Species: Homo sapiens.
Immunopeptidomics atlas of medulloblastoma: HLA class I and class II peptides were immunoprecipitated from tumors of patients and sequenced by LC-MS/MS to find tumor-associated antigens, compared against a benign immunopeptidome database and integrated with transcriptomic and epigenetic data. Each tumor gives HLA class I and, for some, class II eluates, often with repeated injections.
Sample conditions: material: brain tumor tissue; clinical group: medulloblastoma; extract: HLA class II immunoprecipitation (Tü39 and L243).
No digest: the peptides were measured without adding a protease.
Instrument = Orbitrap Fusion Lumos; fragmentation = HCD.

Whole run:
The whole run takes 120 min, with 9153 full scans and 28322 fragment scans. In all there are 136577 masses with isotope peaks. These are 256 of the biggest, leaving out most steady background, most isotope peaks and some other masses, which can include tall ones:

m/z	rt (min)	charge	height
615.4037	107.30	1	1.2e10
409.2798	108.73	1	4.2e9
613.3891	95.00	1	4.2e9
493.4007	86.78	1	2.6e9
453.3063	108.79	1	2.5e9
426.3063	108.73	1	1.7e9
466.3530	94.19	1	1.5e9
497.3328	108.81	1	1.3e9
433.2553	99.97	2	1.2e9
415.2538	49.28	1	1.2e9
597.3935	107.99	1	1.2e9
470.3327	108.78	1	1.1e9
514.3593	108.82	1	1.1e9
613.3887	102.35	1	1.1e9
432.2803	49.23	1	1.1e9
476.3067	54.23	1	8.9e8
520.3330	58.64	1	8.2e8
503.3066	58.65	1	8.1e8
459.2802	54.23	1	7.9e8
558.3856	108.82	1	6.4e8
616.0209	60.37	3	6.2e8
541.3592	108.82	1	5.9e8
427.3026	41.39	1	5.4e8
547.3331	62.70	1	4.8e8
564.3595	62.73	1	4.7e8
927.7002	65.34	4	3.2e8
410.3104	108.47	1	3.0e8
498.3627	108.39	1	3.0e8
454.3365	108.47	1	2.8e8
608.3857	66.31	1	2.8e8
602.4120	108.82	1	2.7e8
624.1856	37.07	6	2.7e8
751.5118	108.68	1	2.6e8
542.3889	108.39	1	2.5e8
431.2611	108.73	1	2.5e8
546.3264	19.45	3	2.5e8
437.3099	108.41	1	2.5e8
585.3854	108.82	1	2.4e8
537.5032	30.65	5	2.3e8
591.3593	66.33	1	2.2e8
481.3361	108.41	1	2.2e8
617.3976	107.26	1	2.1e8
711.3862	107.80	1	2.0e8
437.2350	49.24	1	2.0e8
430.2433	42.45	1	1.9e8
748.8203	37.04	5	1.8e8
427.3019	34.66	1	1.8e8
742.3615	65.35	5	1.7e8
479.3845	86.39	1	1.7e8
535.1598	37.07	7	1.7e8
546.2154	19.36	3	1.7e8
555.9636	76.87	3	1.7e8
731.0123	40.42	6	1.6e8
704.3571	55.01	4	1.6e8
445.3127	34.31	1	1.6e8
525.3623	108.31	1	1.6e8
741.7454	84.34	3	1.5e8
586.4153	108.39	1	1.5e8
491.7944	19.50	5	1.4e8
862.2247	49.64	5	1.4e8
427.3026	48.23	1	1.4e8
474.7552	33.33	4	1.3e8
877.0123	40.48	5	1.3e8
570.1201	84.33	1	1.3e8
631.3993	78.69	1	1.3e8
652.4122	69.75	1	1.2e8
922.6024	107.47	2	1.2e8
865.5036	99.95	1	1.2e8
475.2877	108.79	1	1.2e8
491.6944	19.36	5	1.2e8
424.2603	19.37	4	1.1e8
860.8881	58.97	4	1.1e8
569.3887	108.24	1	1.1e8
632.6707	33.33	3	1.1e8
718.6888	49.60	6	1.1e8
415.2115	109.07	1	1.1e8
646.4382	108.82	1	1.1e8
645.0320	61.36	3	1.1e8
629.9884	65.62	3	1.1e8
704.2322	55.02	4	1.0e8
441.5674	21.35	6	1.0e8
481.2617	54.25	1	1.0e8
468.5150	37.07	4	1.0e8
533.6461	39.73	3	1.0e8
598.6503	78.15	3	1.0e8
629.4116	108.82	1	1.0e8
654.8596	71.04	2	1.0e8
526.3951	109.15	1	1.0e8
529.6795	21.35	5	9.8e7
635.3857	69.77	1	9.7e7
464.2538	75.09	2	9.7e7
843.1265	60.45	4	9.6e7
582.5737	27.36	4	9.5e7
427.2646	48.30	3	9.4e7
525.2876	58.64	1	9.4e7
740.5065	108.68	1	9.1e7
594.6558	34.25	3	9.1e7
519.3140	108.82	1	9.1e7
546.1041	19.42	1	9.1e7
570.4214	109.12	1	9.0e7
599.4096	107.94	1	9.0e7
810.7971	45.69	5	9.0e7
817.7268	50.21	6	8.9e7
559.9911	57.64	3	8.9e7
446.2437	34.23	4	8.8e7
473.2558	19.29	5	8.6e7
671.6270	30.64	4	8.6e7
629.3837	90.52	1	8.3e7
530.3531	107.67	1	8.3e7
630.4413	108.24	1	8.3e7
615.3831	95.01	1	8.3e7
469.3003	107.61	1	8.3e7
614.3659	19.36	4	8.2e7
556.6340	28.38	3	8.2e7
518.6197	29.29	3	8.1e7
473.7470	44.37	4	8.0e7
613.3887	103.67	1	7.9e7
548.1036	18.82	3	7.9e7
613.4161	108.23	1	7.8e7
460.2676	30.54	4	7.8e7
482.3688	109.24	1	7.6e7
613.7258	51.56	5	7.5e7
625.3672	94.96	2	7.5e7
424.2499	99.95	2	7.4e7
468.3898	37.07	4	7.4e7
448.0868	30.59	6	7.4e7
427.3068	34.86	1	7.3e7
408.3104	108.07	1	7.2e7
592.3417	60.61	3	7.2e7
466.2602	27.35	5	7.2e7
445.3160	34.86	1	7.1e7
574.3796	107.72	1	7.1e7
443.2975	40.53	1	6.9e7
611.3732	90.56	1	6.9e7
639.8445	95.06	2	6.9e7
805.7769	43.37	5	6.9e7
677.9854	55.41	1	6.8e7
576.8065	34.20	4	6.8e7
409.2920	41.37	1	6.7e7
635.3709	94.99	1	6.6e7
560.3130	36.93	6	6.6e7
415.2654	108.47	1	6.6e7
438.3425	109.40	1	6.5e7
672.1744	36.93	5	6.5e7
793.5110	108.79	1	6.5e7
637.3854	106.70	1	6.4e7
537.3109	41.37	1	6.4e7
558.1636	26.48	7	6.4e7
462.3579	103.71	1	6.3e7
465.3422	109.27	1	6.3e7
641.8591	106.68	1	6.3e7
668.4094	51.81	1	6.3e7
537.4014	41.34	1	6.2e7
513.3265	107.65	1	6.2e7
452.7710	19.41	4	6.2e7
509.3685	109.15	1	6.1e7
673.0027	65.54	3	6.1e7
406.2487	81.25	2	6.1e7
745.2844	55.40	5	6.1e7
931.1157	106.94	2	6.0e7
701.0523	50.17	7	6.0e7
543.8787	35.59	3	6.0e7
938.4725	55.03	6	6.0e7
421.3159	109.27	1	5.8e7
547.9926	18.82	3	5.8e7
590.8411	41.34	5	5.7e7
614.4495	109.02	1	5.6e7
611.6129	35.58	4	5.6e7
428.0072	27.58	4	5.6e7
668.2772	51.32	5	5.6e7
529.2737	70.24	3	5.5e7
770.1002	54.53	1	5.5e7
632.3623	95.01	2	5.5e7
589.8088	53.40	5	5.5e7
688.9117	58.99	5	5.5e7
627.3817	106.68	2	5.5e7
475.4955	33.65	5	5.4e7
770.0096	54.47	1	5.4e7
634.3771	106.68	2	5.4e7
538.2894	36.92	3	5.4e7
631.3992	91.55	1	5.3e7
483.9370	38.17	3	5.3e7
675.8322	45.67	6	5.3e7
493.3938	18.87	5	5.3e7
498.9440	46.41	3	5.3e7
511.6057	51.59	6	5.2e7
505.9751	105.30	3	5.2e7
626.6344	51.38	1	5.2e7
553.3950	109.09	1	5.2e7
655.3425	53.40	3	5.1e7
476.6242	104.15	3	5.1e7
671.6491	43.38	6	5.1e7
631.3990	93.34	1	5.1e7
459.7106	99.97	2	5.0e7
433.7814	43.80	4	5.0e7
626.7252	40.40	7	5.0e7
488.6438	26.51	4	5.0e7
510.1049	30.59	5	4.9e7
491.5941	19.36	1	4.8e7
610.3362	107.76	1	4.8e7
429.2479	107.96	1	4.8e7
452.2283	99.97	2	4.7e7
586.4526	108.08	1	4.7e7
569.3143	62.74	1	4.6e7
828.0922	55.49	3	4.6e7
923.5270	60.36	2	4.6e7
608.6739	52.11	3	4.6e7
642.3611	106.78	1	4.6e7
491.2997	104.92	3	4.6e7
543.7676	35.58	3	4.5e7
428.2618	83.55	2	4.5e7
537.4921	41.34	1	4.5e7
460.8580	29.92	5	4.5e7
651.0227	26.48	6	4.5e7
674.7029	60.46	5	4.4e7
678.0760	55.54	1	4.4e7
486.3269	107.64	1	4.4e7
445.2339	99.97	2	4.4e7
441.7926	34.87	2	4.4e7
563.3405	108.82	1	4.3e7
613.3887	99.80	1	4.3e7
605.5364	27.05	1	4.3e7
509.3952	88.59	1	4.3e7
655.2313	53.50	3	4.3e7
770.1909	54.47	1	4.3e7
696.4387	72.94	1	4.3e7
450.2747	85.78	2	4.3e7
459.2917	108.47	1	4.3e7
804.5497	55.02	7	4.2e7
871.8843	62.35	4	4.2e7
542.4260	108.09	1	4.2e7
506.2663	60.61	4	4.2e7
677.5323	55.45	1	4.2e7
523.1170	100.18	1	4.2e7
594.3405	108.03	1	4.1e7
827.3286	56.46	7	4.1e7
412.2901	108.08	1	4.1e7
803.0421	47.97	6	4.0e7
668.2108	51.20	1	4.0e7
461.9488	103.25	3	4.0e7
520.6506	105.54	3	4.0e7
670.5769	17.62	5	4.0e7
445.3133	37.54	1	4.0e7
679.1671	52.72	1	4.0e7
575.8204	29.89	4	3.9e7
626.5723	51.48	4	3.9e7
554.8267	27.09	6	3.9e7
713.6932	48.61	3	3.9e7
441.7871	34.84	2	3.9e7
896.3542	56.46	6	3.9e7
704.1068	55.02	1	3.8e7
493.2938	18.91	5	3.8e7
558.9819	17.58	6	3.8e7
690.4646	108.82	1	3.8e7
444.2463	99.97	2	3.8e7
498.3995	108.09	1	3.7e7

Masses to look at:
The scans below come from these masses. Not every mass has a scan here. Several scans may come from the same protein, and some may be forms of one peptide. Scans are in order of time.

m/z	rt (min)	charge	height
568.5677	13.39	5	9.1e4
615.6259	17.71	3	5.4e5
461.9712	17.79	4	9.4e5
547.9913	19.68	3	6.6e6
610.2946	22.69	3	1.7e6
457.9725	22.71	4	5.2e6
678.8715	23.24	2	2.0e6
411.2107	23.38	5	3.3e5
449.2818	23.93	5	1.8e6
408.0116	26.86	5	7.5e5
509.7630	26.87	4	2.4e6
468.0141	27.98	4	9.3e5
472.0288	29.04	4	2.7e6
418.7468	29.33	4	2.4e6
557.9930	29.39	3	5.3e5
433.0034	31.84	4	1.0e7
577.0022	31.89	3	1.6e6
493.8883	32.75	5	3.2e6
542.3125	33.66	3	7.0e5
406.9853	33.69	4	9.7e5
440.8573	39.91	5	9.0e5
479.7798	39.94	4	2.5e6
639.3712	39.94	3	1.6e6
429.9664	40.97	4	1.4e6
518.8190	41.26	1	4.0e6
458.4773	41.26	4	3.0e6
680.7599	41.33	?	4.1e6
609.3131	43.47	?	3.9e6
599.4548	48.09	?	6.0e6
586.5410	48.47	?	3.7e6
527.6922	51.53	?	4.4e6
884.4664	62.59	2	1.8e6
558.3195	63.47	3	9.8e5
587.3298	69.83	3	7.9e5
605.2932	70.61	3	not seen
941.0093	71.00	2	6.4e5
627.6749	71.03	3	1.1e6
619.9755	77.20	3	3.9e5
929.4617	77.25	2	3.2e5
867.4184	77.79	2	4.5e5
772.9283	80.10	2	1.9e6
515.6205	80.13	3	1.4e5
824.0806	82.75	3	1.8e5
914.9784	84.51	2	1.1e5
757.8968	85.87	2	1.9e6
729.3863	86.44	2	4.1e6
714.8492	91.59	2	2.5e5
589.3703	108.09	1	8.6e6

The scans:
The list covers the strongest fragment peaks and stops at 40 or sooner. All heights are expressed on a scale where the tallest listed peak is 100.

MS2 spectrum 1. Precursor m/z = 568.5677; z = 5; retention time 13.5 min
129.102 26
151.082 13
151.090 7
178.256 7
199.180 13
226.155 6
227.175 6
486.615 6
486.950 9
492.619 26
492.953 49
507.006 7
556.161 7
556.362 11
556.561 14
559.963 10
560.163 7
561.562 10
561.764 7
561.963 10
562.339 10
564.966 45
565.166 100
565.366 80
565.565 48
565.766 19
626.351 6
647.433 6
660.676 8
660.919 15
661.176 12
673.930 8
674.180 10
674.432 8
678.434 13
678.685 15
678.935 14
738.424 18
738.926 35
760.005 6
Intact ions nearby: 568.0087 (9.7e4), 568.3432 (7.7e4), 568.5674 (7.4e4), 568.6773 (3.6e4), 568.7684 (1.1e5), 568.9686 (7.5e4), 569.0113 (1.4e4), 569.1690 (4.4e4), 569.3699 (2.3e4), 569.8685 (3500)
Identified fragments: 129.102 y1-18; 507.006 y12^3+; 564.966 precursor-18^5+; 565.166 precursor-17^5+; 565.366 precursor-17^5+ isotope; 565.565 precursor-17^5+ 2nd isotope; 565.766 precursor-17^5+ 3rd isotope; 647.433 y10^2+; 660.919 b11^2+; 760.005 y12^2+
Call: AKKRKKKSYTTPKKNKHKRKKVK [toss-up, 60%] / none of these [toss-up, 40%]

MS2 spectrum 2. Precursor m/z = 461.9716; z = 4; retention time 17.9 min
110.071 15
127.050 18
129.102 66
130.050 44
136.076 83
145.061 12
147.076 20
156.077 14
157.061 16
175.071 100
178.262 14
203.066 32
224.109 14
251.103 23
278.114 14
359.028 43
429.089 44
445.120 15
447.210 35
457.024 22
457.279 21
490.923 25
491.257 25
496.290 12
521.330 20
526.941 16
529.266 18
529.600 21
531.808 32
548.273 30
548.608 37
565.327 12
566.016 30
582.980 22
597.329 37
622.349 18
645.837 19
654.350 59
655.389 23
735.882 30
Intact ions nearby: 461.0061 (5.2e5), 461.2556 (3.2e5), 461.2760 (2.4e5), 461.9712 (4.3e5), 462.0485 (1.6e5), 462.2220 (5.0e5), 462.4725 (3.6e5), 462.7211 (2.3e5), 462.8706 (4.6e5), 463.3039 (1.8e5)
Identified fragments: 127.050 int. SG-18; 130.050 y1-17; 136.076 imm(Y); 145.061 int. SG; 147.076 y1; 175.071 a2; 203.066 b2; 278.114 int. YN; 490.923 y12^3+; 491.257 y12^3+ isotope; 496.290 y8^2+; 529.266 y13^3+; 529.600 y13^3+ isotope; 531.808 y9^2+; 548.273 y14^3+; 548.608 y14^3+ isotope; 565.327 y10-64^2+; 597.329 y10^2+; 622.349 y11-64^2+; 645.837 y11-17^2+; 654.350 y11^2+; 735.882 y12^2+
Call: DSGDYNMAKAKM(ox)KNKQ [near certain, 99%]

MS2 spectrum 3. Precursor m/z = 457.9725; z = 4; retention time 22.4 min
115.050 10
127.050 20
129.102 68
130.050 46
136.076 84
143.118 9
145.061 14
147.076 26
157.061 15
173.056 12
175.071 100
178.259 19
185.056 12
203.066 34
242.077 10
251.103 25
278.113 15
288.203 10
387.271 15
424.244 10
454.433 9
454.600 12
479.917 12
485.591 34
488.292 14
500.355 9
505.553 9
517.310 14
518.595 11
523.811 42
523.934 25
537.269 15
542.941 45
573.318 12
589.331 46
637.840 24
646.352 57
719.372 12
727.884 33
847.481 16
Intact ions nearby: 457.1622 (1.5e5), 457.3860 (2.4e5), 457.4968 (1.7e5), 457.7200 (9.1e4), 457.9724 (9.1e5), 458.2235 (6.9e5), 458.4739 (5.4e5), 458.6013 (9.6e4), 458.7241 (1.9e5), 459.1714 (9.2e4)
Relative to scan 2, this peptide measures about 16.00 Da lighter. Recurring here: that scan's b2 and y1. Shifted by that mass, divided by the ion's charge: scan 2's y8^2+ to 488.292, y9^2+ to 523.811, y10^2+ to 589.331, y11^2+ to 646.352, y12^2+ to 727.884.
Identified fragments: 127.050 int. SG-18; 130.050 y1-17; 136.076 imm(Y); 145.061 int. SG; 147.076 y1; 173.056 int. GD; 175.071 a2; 185.056 b2-18; 203.066 b2; 242.077 b3-18; 278.113 int. YN; 424.244 y7^2+; 485.591 y12^3+; 488.292 y8^2+; 517.310 y4; 523.811 y9^2+; 523.934 y13^3+; 542.941 y14^3+; 589.331 y10^2+; 637.840 y11-17^2+; 646.352 y11^2+; 719.372 y12-17^2+; 727.884 y12^2+; 847.481 y7
Call: DSGDYNMAKAKMKNKQ [near certain, 99%]

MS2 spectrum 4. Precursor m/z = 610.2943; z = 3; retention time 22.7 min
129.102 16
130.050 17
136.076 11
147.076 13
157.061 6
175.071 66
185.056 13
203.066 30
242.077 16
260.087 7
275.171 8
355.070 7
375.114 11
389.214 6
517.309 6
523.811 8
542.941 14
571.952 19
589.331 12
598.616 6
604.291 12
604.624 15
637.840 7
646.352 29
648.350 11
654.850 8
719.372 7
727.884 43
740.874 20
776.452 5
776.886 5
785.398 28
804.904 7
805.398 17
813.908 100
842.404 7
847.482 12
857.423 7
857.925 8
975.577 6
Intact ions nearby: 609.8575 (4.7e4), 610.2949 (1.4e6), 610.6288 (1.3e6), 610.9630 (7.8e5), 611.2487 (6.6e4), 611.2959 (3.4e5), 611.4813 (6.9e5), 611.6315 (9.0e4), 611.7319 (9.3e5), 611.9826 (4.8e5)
The same neutral mass as scan 3, at another charge and at about the same time. Shared peaks include that scan's y1, y4, y7, y9^2+, y10^2+, y11^2+, y12^2+ and y14^3+.
Identified fragments: 130.050 y1-17; 136.076 imm(Y); 147.076 y1; 175.071 a2; 185.056 b2-18; 203.066 b2; 242.077 b3-18; 260.087 b3; 275.171 y2; 375.114 b4; 389.214 y3; 517.309 y4; 523.811 y9^2+; 542.941 y14^3+; 571.952 y15^3+; 589.331 y10^2+; 604.291 precursor-18^3+; 604.624 precursor-17^3+; 637.840 y11-17^2+; 646.352 y11^2+; 648.350 y5; 719.372 y12-17^2+; 727.884 y12^2+; 776.452 y6; 776.886 y13-17^2+; 785.398 y13^2+; 804.904 y14-18^2+; 805.398 y14-17^2+; 813.908 y14^2+; 847.482 y7; 857.423 y15^2+; 857.925 y15^2+ isotope; 975.577 y8
Call: DSGDYNMAKAKMKNKQ [near certain, 99%]

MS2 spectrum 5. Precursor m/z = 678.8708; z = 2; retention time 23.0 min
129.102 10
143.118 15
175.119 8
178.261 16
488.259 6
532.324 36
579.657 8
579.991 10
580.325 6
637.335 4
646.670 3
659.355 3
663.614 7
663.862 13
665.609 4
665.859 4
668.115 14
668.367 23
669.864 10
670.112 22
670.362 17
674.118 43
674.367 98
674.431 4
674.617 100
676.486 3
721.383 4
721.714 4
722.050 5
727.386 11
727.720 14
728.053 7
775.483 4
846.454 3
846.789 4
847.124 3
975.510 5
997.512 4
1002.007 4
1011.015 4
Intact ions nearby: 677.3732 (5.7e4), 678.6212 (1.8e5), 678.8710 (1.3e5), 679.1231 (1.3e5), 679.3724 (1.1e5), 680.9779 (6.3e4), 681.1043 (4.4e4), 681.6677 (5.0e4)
Identified fragments: no ion series assigned
Call: none found

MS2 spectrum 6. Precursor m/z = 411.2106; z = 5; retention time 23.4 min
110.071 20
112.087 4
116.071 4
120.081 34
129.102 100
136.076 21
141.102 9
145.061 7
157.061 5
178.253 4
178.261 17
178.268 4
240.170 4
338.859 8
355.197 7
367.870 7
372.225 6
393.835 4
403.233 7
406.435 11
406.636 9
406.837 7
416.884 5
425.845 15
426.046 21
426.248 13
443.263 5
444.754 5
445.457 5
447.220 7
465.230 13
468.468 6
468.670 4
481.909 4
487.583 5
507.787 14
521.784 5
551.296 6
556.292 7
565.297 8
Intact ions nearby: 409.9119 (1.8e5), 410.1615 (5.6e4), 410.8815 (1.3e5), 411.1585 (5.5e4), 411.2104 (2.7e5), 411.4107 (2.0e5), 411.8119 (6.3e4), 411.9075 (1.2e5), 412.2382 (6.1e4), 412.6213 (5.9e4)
Identified fragments: 120.081 imm(F); 129.102 b2^2+; 136.076 imm(Y); 145.061 y2-18; 240.170 b2-17; 355.197 b9^3+; 372.225 b3; 443.263 b4; 447.220 y5-18; 465.230 y5
Call: KKDAKSNYKMM(ox)FVKSSGS [toss-up, 45%] / KKDAKSNYKM(ox)MFVKSSGS [toss-up, 40%]
Localization is not certain.

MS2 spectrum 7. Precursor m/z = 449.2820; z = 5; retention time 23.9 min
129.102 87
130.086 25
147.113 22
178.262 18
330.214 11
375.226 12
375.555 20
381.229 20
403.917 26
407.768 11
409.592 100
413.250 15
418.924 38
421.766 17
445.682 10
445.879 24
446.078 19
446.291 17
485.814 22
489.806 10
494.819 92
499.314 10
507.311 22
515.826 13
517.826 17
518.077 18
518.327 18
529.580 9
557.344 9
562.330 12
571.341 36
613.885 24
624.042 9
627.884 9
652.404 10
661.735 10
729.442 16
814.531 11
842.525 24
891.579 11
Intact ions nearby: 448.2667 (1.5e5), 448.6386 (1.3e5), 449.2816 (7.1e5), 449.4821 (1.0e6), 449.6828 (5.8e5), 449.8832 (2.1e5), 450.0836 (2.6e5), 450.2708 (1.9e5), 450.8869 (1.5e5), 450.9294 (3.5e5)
Identified fragments: 129.102 y1-18; 130.086 y1-17; 147.113 y1; 330.214 y8^3+; 381.229 b9^3+; 418.924 b10^3+; 445.682 precursor-18^5+; 445.879 precursor-17^5+; 446.078 precursor-17^5+ isotope; 446.291 y7^2+; 485.814 y8-18^2+; 494.819 y8^2+; 507.311 b8^2+; 562.330 b9-18^2+; 571.341 b9^2+; 624.042 b15^3+; 627.884 b10^2+; 661.735 b16^3+; 729.442 int. PSFRKL; 891.579 y7
Call: MKARRNKKQIPSFRKLIK [very likely, 90%]

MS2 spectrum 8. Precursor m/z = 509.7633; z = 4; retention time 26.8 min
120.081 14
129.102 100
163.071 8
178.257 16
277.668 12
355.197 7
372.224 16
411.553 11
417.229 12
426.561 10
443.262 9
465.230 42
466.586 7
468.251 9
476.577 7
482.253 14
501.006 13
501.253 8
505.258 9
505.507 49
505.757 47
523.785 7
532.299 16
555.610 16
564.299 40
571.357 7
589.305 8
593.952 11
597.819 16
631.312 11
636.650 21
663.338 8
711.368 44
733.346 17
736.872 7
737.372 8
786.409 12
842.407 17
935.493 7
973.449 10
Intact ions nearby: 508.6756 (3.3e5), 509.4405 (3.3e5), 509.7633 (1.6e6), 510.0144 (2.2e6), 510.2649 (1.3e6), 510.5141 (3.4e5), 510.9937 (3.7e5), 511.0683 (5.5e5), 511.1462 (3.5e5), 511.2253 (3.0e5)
Identified fragments: 120.081 imm(F); 129.102 b2^2+; 163.071 y2; 277.668 b5-17^2+; 355.197 b9^3+; 372.224 b3; 443.262 b4; 465.230 y5; 468.251 b8^2+; 505.258 precursor-18^4+; 505.507 precursor-17^4+; 505.757 precursor-17^4+ isotope; 523.785 b9-17^2+; 532.299 b9^2+; 555.610 y15^3+; 564.299 y6; 571.357 b5; 589.305 b10-17^2+; 593.952 y16^3+; 597.819 b10^2+; 636.650 y17^3+; 663.338 b11^2+; 711.368 y7; 733.346 y13^2+; 736.872 b12^2+; 737.372 b12^2+ isotope; 786.409 b13^2+; 842.407 y8; 935.493 b8; 973.449 y9
Call: KKDAKSNYKMMFVKSSGS [near certain, 99%]

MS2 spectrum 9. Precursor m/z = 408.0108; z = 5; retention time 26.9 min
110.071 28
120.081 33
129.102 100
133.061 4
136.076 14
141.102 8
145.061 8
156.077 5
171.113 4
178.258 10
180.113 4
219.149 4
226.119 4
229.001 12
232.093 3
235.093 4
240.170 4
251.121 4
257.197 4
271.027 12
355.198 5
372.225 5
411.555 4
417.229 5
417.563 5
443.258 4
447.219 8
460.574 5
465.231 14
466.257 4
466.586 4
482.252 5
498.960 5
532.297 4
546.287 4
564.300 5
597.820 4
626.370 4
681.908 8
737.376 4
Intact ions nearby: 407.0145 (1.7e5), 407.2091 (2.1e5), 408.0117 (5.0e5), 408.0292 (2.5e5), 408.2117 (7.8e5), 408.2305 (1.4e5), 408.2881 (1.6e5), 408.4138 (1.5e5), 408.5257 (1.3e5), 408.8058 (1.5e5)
The same neutral mass as scan 8, in a different charge state and at about the same time. The peaks in common include that scan's b2^2+, b3, b4, b9^2+, b9^3+, b10^2+, y5 and y6.
Identified fragments: 120.081 imm(F); 129.102 b2^2+; 136.076 imm(Y); 145.061 y2-18; 232.093 y3-18; 240.170 b2-17; 257.197 b2; 355.198 b9^3+; 372.225 b3; 443.258 b4; 447.219 y5-18; 465.231 y5; 532.297 b9^2+; 546.287 y6-18; 564.300 y6; 597.820 b10^2+
Call: KKDAKSNYKMMFVKSSGS [very likely, 90%]

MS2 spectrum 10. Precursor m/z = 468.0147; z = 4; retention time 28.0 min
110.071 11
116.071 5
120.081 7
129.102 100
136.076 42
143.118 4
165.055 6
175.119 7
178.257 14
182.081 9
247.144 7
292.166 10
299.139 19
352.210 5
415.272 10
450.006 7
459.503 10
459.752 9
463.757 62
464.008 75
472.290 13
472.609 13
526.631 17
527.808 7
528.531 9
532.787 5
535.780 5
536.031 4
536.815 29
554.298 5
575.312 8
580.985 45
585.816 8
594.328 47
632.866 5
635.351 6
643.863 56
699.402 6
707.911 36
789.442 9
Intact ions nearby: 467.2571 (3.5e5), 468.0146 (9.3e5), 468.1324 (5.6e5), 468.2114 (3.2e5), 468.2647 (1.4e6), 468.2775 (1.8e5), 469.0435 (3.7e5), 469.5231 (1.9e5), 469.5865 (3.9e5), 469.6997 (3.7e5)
Identified fragments: 136.076 imm(Y); 175.119 y1; 292.166 b2; 415.272 y7^2+; 463.757 precursor-17^4+; 464.008 precursor-17^4+ isotope; 472.290 y8^2+; 526.631 y13^3+; 527.808 y9-18^2+; 536.815 y9^2+; 554.298 int. YYKV; 580.985 y14^3+; 585.816 y10-17^2+; 594.328 y10^2+; 635.351 y11-17^2+; 643.863 y11^2+; 699.402 y12-17^2+; 707.911 y12^2+; 789.442 y13^2+
Call: KYYKVDENGKISRLR [near certain, 99%]

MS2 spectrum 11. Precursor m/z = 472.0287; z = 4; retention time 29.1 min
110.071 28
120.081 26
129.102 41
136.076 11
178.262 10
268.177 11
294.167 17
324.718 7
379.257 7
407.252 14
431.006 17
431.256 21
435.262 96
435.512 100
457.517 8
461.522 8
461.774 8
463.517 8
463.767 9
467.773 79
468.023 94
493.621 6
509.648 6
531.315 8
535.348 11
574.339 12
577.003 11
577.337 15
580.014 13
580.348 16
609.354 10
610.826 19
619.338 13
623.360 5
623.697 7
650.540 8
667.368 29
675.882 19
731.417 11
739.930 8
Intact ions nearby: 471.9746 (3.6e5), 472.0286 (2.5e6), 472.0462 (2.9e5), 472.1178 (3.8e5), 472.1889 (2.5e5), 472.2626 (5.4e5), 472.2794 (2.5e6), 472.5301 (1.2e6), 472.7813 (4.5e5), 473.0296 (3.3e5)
Identified fragments: 110.071 imm(H); 120.081 imm(F); 136.076 imm(Y); 268.177 b4^2+; 294.167 b2; 324.718 b5^2+; 379.257 a3; 407.252 b3; 467.773 precursor-17^4+; 468.023 precursor-17^4+ isotope; 493.621 y11^3+; 531.315 y12^3+; 535.348 b4; 577.003 y13^3+; 577.337 y13^3+ isotope; 610.826 y9-17^2+; 619.338 y9^2+; 667.368 y10-17^2+; 675.882 y10^2+; 731.417 y11-17^2+; 739.930 y11^2+
Call: RHLKIVYRRFRHGF [very likely, 90%]

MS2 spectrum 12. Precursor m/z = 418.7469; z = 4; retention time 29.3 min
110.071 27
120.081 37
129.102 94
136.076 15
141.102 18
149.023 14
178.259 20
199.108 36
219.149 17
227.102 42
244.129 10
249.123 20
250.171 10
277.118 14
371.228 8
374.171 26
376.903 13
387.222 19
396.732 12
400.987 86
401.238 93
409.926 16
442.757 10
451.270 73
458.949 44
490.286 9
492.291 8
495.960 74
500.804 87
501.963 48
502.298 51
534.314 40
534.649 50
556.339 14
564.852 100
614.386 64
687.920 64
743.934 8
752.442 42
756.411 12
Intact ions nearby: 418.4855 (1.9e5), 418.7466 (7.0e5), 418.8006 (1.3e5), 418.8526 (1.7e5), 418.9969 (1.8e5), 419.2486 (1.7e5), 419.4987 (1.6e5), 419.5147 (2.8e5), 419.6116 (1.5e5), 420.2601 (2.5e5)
Identified fragments: 120.081 imm(F); 141.102 a2; 199.108 int. PE-28; 227.102 int. PE; 249.123 int. EF-28; 277.118 int. EF; 374.171 int. PEF; 376.903 y10^3+; 387.222 y7^2+; 400.987 y14^4+; 401.238 y14^4+ isotope; 409.926 y11^3+; 442.757 y8-17^2+; 451.270 y8^2+; 458.949 y12^3+; 492.291 y9-17^2+; 500.804 y9^2+; 501.963 y13^3+; 502.298 y13^3+ isotope; 534.314 y14^3+; 534.649 y14^3+ isotope; 556.339 y10-17^2+; 564.852 y10^2+; 614.386 y11^2+; 687.920 y12^2+; 743.934 y13-17^2+; 752.442 y13^2+; 756.411 y7-17
Call: APEFVKVKGNLRRTG [near certain, 99%]

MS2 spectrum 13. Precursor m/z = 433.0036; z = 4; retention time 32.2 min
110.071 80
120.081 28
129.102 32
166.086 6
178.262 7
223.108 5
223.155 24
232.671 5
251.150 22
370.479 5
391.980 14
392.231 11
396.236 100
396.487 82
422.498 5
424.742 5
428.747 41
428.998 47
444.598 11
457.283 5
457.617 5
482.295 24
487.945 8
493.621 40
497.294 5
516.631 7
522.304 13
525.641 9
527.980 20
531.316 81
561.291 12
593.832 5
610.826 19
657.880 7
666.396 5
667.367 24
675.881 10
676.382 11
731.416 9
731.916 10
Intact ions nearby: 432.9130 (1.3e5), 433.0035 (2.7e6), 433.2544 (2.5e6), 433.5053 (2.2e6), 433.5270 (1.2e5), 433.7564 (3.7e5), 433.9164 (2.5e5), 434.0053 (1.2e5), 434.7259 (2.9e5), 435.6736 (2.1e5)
Against scan 11, this peptide measures about 156.10 Da lighter. Shared peaks include scan 11's y10^2+, y11^3+ and y12^3+. Shifted by that mass: scan 11's b3 to 251.150 (b2 here).
Identified fragments: 110.071 imm(H); 120.081 imm(F); 166.086 y1; 223.108 y2; 223.155 a2; 251.150 b2; 428.747 precursor-17^4+; 428.998 precursor-17^4+ isotope; 457.283 b10^3+; 457.617 b10^3+ isotope; 493.621 y11^3+; 531.316 y12^3+; 561.291 y8-17^2+; 610.826 y9-17^2+; 667.367 y10-17^2+; 675.881 y10^2+; 676.382 y10^2+ isotope; 731.416 y11-17^2+; 731.916 y11-17^2+ isotope
Call: HLKIVYRRFRHGF [near certain, 99%]

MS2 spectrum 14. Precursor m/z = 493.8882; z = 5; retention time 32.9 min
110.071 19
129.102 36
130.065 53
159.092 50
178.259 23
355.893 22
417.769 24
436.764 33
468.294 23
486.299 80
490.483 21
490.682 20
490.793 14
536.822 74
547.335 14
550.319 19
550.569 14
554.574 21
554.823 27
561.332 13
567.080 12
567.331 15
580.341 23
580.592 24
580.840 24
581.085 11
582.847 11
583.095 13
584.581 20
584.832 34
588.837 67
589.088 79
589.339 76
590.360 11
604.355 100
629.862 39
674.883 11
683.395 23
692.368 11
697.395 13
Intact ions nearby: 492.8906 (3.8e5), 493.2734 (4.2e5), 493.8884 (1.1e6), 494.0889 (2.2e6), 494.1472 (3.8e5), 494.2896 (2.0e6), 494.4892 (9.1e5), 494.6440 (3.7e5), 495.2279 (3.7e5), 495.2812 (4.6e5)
Identified fragments: 110.071 imm(H); 159.092 imm(W); 436.764 y6^2+; 468.294 b4-17; 486.299 y7^2+; 490.483 precursor-17^5+; 490.682 precursor-17^5+ isotope; 490.793 b8^2+; 536.822 y8^2+; 547.335 b9^2+; 604.355 b10^2+; 629.862 y9^2+; 697.395 b11^2+
Call: LSKRNPRQINWTVLYRRKH [very likely, 90%]

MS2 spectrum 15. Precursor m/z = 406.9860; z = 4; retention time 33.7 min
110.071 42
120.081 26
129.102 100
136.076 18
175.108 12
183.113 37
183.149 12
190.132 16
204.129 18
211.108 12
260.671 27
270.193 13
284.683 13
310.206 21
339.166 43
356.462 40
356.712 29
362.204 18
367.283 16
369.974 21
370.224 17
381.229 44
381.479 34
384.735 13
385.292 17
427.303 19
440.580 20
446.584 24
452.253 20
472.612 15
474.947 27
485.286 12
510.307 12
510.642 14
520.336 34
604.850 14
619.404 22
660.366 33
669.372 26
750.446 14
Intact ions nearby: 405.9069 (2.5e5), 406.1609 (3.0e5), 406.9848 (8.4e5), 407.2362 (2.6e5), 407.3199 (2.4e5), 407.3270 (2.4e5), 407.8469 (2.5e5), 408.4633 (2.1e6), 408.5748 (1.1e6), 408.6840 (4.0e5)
Identified fragments: 110.071 imm(H); 175.108 y2; 204.129 b3^2+; 260.671 b4^2+; 270.193 b2; 310.206 b5^2+; 446.584 b11^3+; 520.336 b4; 604.850 b10^2+; 619.404 b5; 669.372 b11^2+; 750.446 b6
Call: RIHIVMKSDKEIVG [near certain, 99%]

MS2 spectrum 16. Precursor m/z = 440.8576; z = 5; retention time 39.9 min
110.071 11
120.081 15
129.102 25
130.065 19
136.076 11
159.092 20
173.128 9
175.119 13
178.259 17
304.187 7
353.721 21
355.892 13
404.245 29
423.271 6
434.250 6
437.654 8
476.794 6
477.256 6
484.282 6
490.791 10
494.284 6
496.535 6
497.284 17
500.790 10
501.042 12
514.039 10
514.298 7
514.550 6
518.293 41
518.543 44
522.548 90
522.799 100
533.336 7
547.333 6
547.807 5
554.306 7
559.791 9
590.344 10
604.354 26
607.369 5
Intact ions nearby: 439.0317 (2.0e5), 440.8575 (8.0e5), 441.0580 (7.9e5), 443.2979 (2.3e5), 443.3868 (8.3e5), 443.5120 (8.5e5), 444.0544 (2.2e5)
Relative to scan 14, the neutral mass is about 265.15 Da lighter. Shared peaks include that scan's b8^2+, b9^2+ and b10^2+. Shifted by that mass, divided by the ion's charge: that scan's y6^2+ to 304.187 (y4^2+ here), y7^2+ to 353.721 (y5^2+ here), y8^2+ to 404.245 (y6^2+ here), y9^2+ to 497.284 (y7^2+ here).
Identified fragments: 136.076 imm(Y); 159.092 imm(W); 173.128 a2; 175.119 y1; 304.187 y4^2+; 353.721 y5^2+; 404.245 y6^2+; 477.256 y3-17; 490.791 b8^2+; 494.284 y3; 497.284 y7^2+; 547.333 b9^2+; 554.306 y8^2+; 590.344 y4-17; 604.354 b10^2+; 607.369 y4
Call: LSKRNPRQINWTVLYRR [near certain, 99%]

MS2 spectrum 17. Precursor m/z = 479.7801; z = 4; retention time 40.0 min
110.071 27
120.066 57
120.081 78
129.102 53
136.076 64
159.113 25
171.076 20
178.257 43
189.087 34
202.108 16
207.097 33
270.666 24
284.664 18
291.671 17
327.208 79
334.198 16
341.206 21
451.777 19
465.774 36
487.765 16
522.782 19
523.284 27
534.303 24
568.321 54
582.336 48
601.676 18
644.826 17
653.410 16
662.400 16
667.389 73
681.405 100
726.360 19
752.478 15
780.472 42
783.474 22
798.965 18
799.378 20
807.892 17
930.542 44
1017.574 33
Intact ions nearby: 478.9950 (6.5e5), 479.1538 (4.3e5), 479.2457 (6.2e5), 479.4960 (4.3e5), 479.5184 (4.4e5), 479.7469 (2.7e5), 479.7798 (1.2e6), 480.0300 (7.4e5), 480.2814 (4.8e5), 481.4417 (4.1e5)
Identified fragments: 120.066 y1; 120.081 imm(F); 189.087 y2-18; 207.097 y2; 291.671 b5^2+; 341.206 b6^2+; 568.321 int. PRNTV; 582.336 b5; 601.676 y16^3+; 653.410 a6; 667.389 int. PRNTVV; 681.405 b6; 752.478 a7; 780.472 b7
Call: IPRNTVVPTKKSQIFST [very likely, 90%]

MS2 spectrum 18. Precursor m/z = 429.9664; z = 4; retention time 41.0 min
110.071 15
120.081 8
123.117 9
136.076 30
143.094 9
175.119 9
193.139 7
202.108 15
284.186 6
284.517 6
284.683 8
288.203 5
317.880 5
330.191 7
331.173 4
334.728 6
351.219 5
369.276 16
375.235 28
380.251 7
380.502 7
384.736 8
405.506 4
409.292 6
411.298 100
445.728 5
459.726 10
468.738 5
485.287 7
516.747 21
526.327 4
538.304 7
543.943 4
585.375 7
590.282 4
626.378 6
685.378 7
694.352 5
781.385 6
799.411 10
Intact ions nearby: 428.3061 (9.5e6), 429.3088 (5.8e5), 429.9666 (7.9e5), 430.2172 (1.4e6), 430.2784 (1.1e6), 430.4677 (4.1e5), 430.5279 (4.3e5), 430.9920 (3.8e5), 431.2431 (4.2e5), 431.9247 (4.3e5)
Identified fragments: 110.071 imm(H); 120.081 imm(F); 136.076 imm(Y); 175.119 y1; 288.203 y2; 331.173 b3; 375.235 y3; 459.726 b8^2+; 468.738 y7^2+; 516.747 b9^2+; 538.304 y4; 543.943 y13^3+; 590.282 b10^2+; 781.385 b7; 799.411 y6
Call: SSRLSSYHNFYSIR [near certain, 99%]

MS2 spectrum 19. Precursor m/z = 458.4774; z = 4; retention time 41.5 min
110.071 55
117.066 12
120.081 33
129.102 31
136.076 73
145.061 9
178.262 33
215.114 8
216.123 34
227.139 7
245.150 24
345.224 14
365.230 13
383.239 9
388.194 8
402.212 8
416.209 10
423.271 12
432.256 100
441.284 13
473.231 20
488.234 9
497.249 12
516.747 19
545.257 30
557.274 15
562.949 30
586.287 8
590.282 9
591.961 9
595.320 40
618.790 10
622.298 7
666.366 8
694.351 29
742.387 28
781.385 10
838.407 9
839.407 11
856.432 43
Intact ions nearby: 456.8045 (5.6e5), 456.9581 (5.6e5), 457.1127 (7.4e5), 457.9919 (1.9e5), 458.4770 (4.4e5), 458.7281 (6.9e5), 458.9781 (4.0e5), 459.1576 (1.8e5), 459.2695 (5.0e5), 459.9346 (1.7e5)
Identified fragments: 110.071 imm(H); 117.066 a2; 120.081 imm(F); 136.076 imm(Y); 145.061 b2; 215.114 y2-17; 345.224 y3; 388.194 b4; 432.256 y4; 488.234 b9^2+; 497.249 y8^2+; 545.257 b10^2+; 562.949 y14^3+; 591.961 y15^3+; 595.320 y5; 618.790 b11^2+; 622.298 y10^2+; 742.387 y6; 838.407 b8; 839.407 y7-17; 856.432 y7
Call: GSSRLSSYHNFYSIRG [near certain, 99%]

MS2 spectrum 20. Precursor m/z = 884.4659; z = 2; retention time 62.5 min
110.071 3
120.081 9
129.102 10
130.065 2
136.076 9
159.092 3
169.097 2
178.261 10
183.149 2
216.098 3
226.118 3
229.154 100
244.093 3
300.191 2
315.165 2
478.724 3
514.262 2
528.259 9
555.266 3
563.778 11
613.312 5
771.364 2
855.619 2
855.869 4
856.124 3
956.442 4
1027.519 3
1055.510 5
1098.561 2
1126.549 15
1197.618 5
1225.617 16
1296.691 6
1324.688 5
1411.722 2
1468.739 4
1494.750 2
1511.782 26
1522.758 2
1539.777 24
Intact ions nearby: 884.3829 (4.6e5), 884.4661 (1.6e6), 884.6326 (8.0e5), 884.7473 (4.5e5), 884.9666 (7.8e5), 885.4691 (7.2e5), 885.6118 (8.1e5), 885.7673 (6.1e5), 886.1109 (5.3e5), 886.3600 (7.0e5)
Identified fragments: 169.097 int. AP; 216.098 a2; 226.118 int. GAP; 229.154 y2; 244.093 b2; 300.191 y3; 315.165 int. VSGA; 478.724 b8^2+; 528.259 b9^2+; 555.266 b10-17^2+; 563.778 b10^2+; 613.312 b11^2+; 771.364 b6; 956.442 b8; 1027.519 a9; 1055.510 b9; 1098.561 a10; 1126.549 b10; 1197.618 a11; 1225.617 b11; 1296.691 a12; 1324.688 b12; 1411.722 b13; 1468.739 b14; 1511.782 a15; 1522.758 b15-17; 1539.777 b15
Call: NEEEIRANVAVVSGAPL [near certain, 99%]

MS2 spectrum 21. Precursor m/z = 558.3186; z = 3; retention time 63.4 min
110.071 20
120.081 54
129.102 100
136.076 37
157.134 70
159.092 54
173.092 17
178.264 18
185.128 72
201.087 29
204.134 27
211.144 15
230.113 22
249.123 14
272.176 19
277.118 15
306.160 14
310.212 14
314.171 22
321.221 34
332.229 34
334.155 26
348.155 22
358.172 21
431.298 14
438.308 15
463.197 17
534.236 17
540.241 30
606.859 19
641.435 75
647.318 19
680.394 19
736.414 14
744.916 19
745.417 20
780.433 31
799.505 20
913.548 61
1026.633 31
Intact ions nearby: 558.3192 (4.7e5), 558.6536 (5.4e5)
Identified fragments: 120.081 imm(F); 157.134 a2; 159.092 imm(W); 173.092 int. AE-28; 185.128 b2; 201.087 int. AE; 204.134 y2; 211.144 int. PL; 249.123 int. EF-28; 277.118 int. EF; 306.160 int. FW-28; 310.212 int. PLV; 314.171 b3; 321.221 y6^2+; 332.229 y3; 334.155 int. FW; 348.155 int. AEF; 431.298 y4; 438.308 int. PLVK; 463.197 int. EFW; 534.236 int. AEFW; 606.859 y11^2+; 641.435 y6; 647.318 b5; 680.394 y12^2+; 744.916 y13^2+; 745.417 y13^2+ isotope; 780.433 y14^2+; 799.505 y8; 913.548 y9; 1026.633 y10
Call: IAEFWINGTPLVKKG [near certain, 99%]

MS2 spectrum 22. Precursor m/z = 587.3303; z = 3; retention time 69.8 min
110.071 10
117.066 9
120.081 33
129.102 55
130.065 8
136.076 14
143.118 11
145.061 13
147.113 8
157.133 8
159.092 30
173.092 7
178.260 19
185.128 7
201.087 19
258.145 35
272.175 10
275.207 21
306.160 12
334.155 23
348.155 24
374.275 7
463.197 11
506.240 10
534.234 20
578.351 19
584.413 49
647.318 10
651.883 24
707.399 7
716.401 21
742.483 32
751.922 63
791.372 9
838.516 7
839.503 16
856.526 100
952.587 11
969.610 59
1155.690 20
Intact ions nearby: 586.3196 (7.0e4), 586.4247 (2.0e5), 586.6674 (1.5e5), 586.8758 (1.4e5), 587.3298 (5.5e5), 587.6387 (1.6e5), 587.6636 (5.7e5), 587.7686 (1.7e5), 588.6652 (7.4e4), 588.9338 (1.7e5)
Identified fragments: 117.066 a2; 120.081 imm(F); 129.102 y1-18; 145.061 b2; 147.113 y1; 157.133 int. IA-28; 159.092 imm(W); 173.092 int. AE-28; 185.128 int. IA; 201.087 int. AE; 258.145 b3; 275.207 y2; 306.160 int. FW-28; 334.155 int. FW; 348.155 int. AEF; 374.275 y3; 463.197 int. EFW; 534.234 int. AEFW; 578.351 y10^2+; 584.413 y5; 651.883 y11^2+; 707.399 y12-18^2+; 716.401 y12^2+; 742.483 y7; 751.922 y13^2+; 791.372 b7; 838.516 y8-18; 839.503 y8-17; 856.526 y8; 952.587 y9-17; 969.610 y9; 1155.690 y10
Call: SGIAEFWINGTPLVKK [near certain, 99%]

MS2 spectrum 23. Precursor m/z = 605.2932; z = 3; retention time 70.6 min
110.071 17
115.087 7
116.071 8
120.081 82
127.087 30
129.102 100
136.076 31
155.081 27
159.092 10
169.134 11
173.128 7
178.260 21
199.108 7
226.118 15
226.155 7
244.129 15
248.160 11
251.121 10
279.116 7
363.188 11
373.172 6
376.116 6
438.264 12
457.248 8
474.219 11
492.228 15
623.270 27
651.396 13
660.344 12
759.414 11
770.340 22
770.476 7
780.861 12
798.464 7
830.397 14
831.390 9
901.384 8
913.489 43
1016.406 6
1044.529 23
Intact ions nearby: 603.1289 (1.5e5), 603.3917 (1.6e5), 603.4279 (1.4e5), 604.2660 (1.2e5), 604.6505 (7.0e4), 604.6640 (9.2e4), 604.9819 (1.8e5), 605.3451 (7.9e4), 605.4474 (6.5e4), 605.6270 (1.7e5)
Identified fragments: 116.071 y2-17^2+; 120.081 imm(F); 127.087 a2; 155.081 b2; 226.155 a3; 244.129 int. DK; 248.160 y2; 251.121 int. MF-28; 279.116 int. MF; 363.188 y3; 373.172 int. EDK; 376.116 int. MED; 457.248 b9^2+; 474.219 y4-18; 492.228 y4; 623.270 y5; 651.396 b7; 770.340 y6; 780.861 y13^2+; 798.464 b8; 830.397 y14^2+; 901.384 y7; 913.489 b9; 1016.406 y8; 1044.529 b10
Call: GPVGRIAFDMFMEDKT [near certain, 99%]

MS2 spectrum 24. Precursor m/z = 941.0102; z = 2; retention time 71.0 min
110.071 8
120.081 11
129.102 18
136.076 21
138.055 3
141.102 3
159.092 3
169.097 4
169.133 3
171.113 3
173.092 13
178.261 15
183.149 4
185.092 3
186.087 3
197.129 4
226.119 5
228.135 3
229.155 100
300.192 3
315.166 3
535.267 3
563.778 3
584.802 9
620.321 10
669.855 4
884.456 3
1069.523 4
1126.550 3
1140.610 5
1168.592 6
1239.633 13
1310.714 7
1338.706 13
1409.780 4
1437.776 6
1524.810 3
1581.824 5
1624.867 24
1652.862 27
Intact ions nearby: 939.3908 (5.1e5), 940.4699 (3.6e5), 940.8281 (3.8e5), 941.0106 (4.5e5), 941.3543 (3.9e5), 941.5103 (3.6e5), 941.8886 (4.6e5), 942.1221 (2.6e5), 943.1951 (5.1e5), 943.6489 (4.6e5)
Against scan 20, this peptide measures about 113.09 Da heavier. Recurring here: that scan's y2 and y3. Shifted by that mass, divided by the ion's charge: scan 20's b6 to 884.456 (b7 here), b8 to 1069.523 (b9 here), b8^2+ to 535.267 (b9^2+ here), b9 to 1168.592 (b10 here), b9^2+ to 584.802 (b10^2+ here).
Identified fragments: 141.102 int. AP-28; 169.097 int. AP; 171.113 int. VA; 186.087 int. AN; 226.119 int. GAP; 228.135 b2; 229.155 y2; 300.192 y3; 315.166 int. VSGA; 535.267 b9^2+; 584.802 b10^2+; 620.321 b11^2+; 669.855 b12^2+; 884.456 b7; 1069.523 b9; 1140.610 a10; 1168.592 b10; 1239.633 b11; 1310.714 a12; 1338.706 b12; 1409.780 a13; 1437.776 b13; 1524.810 b14; 1581.824 b15; 1624.867 a16; 1652.862 b16
Call: LNEEEIRANVAVVSGAPL [near certain, 99%]

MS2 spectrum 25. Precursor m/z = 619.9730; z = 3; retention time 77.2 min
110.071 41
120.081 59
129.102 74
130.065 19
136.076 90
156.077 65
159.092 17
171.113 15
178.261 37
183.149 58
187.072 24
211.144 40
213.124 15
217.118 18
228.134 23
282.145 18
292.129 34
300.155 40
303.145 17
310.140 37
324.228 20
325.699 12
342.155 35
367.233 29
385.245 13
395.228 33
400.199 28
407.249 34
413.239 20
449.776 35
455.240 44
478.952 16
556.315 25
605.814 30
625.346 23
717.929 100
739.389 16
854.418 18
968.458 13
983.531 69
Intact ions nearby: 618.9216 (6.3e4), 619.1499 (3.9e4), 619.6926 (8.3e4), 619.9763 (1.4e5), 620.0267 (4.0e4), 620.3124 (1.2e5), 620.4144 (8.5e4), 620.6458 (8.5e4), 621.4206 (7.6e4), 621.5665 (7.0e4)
Identified fragments: 110.071 imm(H); 136.076 imm(Y); 156.077 y1; 159.092 imm(W); 187.072 b2; 282.145 b3-18; 300.155 b3; 342.155 y2; 385.245 a4; 395.228 b4-18; 413.239 b4; 455.240 y3; 625.346 y5; 739.389 y6; 854.418 y7; 968.458 y8
Call: EGLIVQYSNDNGILWH [very likely, 90%]

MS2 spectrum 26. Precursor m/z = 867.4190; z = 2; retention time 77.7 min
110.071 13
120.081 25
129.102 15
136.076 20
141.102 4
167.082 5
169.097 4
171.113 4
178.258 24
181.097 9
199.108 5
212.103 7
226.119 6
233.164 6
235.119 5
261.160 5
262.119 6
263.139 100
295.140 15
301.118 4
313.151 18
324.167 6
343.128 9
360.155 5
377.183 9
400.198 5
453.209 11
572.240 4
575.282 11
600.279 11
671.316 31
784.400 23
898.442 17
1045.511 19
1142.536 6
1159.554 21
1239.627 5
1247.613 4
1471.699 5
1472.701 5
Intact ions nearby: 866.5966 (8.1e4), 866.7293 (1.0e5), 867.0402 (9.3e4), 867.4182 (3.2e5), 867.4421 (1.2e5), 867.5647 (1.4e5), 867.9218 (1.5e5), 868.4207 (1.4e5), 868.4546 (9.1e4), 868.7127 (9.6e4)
Identified fragments: 110.071 imm(H); 120.081 imm(F); 169.097 b2-18; 171.113 int. PT-28; 181.097 int. PT-18; 199.108 int. PT; 212.103 int. NP; 262.119 int. NF; 263.139 y2; 295.140 int. NPT-18; 313.151 int. NPT; 324.167 b3; 360.155 y3-17; 377.183 y3; 453.209 b4; 575.282 y5; 600.279 b5; 671.316 b6; 784.400 b7; 898.442 b8; 1045.511 b9; 1142.536 b10-17; 1159.554 b10; 1471.699 b13; 1472.701 b13 isotope
Call: VSHEFAINFNPTNPF [near certain, 99%]

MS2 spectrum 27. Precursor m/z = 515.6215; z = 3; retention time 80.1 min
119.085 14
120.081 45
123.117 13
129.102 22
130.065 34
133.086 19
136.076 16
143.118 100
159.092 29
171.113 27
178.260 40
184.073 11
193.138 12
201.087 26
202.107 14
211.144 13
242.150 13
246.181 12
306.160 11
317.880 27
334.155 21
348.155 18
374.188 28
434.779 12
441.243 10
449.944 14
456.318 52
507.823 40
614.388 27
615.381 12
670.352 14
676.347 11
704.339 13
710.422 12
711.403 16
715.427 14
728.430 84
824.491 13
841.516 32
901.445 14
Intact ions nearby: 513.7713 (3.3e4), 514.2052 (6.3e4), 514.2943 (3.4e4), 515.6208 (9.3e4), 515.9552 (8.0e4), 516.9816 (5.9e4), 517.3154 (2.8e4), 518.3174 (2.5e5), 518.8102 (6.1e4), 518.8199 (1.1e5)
Identified fragments: 120.081 imm(F); 129.102 y1-18; 143.118 a2; 159.092 imm(W); 171.113 b2; 201.087 int. AE; 211.144 int. PL; 242.150 b3; 246.181 y2; 306.160 int. FW-28; 334.155 int. FW; 348.155 int. AEF; 456.318 y4; 614.388 y6; 676.347 a6; 704.339 b6; 710.422 y7-18; 711.403 y7-17; 728.430 y7; 824.491 y8-17; 841.516 y8
Call: GIAEFWINGTPLVK [near certain, 99%]

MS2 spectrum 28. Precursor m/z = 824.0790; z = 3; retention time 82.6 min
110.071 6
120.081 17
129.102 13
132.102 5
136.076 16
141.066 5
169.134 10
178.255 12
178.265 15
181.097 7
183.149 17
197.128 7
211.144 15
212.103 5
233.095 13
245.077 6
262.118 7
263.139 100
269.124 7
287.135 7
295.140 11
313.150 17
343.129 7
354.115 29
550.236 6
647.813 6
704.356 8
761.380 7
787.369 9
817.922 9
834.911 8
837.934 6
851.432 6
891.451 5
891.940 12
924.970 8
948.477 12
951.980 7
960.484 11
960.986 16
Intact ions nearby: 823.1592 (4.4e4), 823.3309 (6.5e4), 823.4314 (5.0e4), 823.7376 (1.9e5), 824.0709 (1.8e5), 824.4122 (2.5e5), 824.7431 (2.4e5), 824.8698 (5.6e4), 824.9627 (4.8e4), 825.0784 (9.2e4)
Identified fragments: 110.071 imm(H); 120.081 imm(F); 183.149 a2; 211.144 b2; 263.139 y2; 295.140 int. NPT-18; 313.150 int. NPT; 704.356 b12^2+; 817.922 b14^2+; 891.451 b15^2+; 948.477 b16^2+
Call: LPPDWKVSHEFAINFNPTNPF [very likely, 90%]

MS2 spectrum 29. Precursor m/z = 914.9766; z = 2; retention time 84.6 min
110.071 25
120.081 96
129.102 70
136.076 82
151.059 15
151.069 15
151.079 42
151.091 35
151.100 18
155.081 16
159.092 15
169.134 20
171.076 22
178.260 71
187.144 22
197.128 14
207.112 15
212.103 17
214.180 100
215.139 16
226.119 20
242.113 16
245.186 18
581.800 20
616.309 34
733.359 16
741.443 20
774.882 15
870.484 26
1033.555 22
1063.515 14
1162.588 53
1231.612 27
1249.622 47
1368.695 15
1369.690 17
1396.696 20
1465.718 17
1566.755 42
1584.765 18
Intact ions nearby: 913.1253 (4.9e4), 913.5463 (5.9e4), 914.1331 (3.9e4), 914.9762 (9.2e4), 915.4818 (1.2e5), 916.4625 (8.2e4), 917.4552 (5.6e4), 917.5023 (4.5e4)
Identified fragments: 120.081 imm(F); 136.076 imm(Y); 169.134 a2; 187.144 int. TI-28; 197.128 b2; 215.139 int. TI; 245.186 y2; 581.800 b9^2+; 616.309 b10-18^2+; 733.359 b12-18^2+; 741.443 b6; 870.484 b7; 1033.555 b8; 1162.588 b9; 1231.612 b10-18; 1249.622 b10; 1368.695 a11; 1369.690 a11 isotope; 1396.696 b11; 1465.718 b12-18; 1566.755 b13-18; 1584.765 b13
Call: VPFRLQEYESFSTIL [near certain, 99%]

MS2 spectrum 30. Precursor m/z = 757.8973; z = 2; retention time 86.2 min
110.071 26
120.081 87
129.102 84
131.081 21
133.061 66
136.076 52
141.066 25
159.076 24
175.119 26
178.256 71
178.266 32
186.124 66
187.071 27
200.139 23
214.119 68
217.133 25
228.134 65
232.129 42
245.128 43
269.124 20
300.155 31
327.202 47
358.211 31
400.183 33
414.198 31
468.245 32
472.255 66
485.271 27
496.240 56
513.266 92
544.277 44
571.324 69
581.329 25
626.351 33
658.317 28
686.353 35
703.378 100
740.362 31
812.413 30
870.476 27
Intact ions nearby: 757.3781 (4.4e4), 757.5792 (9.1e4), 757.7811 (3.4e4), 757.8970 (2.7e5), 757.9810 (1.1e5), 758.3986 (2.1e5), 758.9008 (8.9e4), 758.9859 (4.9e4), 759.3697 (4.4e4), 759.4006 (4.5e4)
Identified fragments: 120.081 imm(F); 133.061 y1; 159.076 a2; 187.071 b2; 214.119 y2-18; 232.129 y2; 300.155 b3; 327.202 int. INV; 358.211 int. PFL; 414.198 b4; 472.255 int. PFLN; 485.271 a5; 496.240 b5-17; 513.266 b5; 571.324 int. PFLNV; 626.351 b6; 686.353 y6-17; 703.378 y6; 812.413 b8
Call: GEINVIGEPFLNVN [near certain, 99%]

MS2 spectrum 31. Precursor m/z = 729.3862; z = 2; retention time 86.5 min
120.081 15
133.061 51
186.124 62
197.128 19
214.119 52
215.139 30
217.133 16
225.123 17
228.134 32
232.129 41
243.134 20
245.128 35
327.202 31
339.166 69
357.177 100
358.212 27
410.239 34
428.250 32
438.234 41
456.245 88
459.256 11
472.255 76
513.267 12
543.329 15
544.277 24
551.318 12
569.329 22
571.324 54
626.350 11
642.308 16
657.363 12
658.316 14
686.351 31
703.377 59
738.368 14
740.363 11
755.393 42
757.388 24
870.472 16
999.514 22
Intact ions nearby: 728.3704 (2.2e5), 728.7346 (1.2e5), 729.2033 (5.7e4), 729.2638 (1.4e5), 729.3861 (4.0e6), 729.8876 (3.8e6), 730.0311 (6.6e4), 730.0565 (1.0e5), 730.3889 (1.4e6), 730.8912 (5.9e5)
Relative to scan 30, the neutral mass is about 57.02 Da lighter. The peaks in common include scan 30's y1, y2 and y6. Shifted by that mass: scan 30's b3 to 243.134 (b2 here), b4 to 357.177 (b3 here), b5 to 456.245 (b4 here), b6 to 569.329 (b5 here), b8 to 755.393 (b7 here).
Identified fragments: 120.081 imm(F); 133.061 y1; 214.119 y2-18; 215.139 a2; 217.133 int. PF-28; 225.123 b2-18; 228.134 int. IN; 232.129 y2; 243.134 b2; 245.128 int. PF; 327.202 int. INV; 339.166 b3-18; 357.177 b3; 358.212 int. PFL; 428.250 a4; 438.234 b4-18; 456.245 b4; 459.256 y4; 472.255 int. PFLN; 551.318 b5-18; 569.329 b5; 571.324 int. PFLNV; 626.350 b6; 686.351 y6-17; 703.377 y6; 738.368 b7-17; 755.393 b7; 999.514 b9
Call: EINVIGEPFLNVN [near certain, 99%]

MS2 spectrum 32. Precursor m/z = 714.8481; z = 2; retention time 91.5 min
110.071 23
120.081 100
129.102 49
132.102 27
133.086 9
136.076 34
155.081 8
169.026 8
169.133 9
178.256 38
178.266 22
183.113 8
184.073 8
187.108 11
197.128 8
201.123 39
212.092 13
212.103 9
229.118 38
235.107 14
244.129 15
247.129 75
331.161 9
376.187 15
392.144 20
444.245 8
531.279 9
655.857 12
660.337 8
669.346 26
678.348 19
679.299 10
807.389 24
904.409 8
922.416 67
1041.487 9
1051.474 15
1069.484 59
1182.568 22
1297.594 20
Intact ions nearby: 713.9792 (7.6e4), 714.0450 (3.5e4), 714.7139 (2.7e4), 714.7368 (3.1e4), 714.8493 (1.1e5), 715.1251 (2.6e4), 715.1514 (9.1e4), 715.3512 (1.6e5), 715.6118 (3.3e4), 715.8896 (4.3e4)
Identified fragments: 120.081 imm(F); 132.102 y1; 183.113 int. SL-18; 201.123 int. SL; 229.118 y2-18; 235.107 int. SF; 244.129 b2; 247.129 y2; 331.161 b3; 376.187 int. DFL; 392.144 int. FED; 444.245 b4; 531.279 b5; 660.337 b6-18; 678.348 b6; 807.389 b7; 904.409 b8-18; 922.416 b8; 1041.487 a9; 1051.474 b9-18; 1069.484 b9; 1182.568 b10; 1297.594 b11
Call: KDSLSFEDFLDL [near certain, 99%]

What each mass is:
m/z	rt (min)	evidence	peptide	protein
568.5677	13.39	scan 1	AKKRKKKSYTTPKKNKHKRKKVK (uncertain)	RPS27A, if the peptide is right
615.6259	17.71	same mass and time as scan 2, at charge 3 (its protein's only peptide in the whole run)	DSGDYNMAKAKM(ox)KNKQ	ENSA (or a close relative) (rests on one peptide)
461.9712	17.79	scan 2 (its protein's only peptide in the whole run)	DSGDYNMAKAKM(ox)KNKQ	ENSA (or a close relative) (rests on one peptide)
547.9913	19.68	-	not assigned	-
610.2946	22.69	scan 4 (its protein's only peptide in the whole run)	DSGDYNMAKAKMKNKQ	ENSA (or a close relative) (rests on one peptide)
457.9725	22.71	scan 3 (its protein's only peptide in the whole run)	DSGDYNMAKAKMKNKQ	ENSA (or a close relative) (rests on one peptide)
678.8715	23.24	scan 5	not assigned	-
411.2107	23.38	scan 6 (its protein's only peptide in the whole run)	KKDAKSNYKMM(ox)FVKSSGS (site uncertain)	SMAP (rests on one peptide)
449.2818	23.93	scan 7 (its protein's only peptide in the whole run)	MKARRNKKQIPSFRKLIK	NOC3L (rests on one peptide)
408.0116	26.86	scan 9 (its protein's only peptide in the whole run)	KKDAKSNYKMMFVKSSGS	SMAP (rests on one peptide)
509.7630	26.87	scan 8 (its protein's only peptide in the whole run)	KKDAKSNYKMMFVKSSGS	SMAP (rests on one peptide)
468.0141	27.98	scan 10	KYYKVDENGKISRLR	RPS27A
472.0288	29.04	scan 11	RHLKIVYRRFRHGF	RPL37
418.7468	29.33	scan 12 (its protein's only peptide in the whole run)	APEFVKVKGNLRRTG	FAM107B (rests on one peptide)
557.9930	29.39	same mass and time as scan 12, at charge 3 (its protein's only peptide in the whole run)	APEFVKVKGNLRRTG	FAM107B (rests on one peptide)
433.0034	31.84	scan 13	HLKIVYRRFRHGF	RPL37
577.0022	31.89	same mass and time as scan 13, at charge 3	HLKIVYRRFRHGF	RPL37
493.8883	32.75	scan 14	LSKRNPRQINWTVLYRRKH	RPL24
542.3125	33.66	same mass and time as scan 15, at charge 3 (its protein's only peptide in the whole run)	RIHIVMKSDKEIVG	LSM5 (rests on one peptide)
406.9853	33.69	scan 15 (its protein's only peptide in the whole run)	RIHIVMKSDKEIVG	LSM5 (rests on one peptide)
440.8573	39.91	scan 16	LSKRNPRQINWTVLYRR	RPL24
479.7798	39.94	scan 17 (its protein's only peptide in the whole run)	IPRNTVVPTKKSQIFST	HSPA5 (rests on one peptide)
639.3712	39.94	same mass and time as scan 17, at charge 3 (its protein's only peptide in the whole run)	IPRNTVVPTKKSQIFST	HSPA5 (rests on one peptide)
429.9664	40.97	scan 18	SSRLSSYHNFYSIR	RELN
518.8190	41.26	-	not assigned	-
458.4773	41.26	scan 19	GSSRLSSYHNFYSIRG	RELN
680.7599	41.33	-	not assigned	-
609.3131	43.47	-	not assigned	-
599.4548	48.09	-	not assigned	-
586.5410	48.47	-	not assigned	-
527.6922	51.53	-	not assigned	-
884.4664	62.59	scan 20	NEEEIRANVAVVSGAPL	SDCBP
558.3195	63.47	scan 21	IAEFWINGTPLVKKG	APCS
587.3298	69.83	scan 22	SGIAEFWINGTPLVKK	APCS
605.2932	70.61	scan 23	GPVGRIAFDMFMEDKT	RELN
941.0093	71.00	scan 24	LNEEEIRANVAVVSGAPL	SDCBP
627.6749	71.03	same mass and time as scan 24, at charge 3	LNEEEIRANVAVVSGAPL	SDCBP
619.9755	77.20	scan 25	EGLIVQYSNDNGILWH	RELN
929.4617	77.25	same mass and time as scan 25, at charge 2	EGLIVQYSNDNGILWH	RELN
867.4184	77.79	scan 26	VSHEFAINFNPTNPF	CPNE2
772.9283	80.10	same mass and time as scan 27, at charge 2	GIAEFWINGTPLVK	APCS
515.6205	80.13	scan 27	GIAEFWINGTPLVK	APCS
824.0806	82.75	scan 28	LPPDWKVSHEFAINFNPTNPF	CPNE2
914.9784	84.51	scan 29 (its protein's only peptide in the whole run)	VPFRLQEYESFSTIL	PCDH19 (rests on one peptide)
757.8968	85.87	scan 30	GEINVIGEPFLNVN	MCM4
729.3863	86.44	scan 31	EINVIGEPFLNVN	MCM4
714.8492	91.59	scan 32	KDSLSFEDFLDL	CIB1
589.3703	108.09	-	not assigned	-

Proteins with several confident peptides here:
- Scans 11 and 13: 2 peptides of Large ribosomal subunit protein eL37 (RPL37, P61927). These scans cover residues 65-78 of its 97 residues.
- Scans 14 and 16: 2 peptides of Large ribosomal subunit protein eL24 (RPL24, P83731). These scans cover residues 41-59 of its 157 residues.
- Scans 18, 19, 23 and 25: 4 peptides of Reelin (RELN, P78509). These scans cover residues 716-731, 1529-1544 and 2690-2705 of its 3460 residues.
- Scans 20 and 24: 2 peptides of Syntenin-1 (SDCBP, O00560). These scans cover residues 61-78 of its 298 residues.
- Scans 21, 22 and 27: 3 peptides of Serum amyloid P-component (APCS, P02743). These scans cover residues 121-137 of its 223 residues.
- Scans 26 and 28: 2 peptides of Copine-2 (CPNE2, Q96FN4). These scans cover residues 367-387 of its 548 residues.
- Scans 30 and 31: 2 peptides of DNA replication licensing factor MCM4 (MCM4, P33991). These scans cover residues 198-211 of its 863 residues.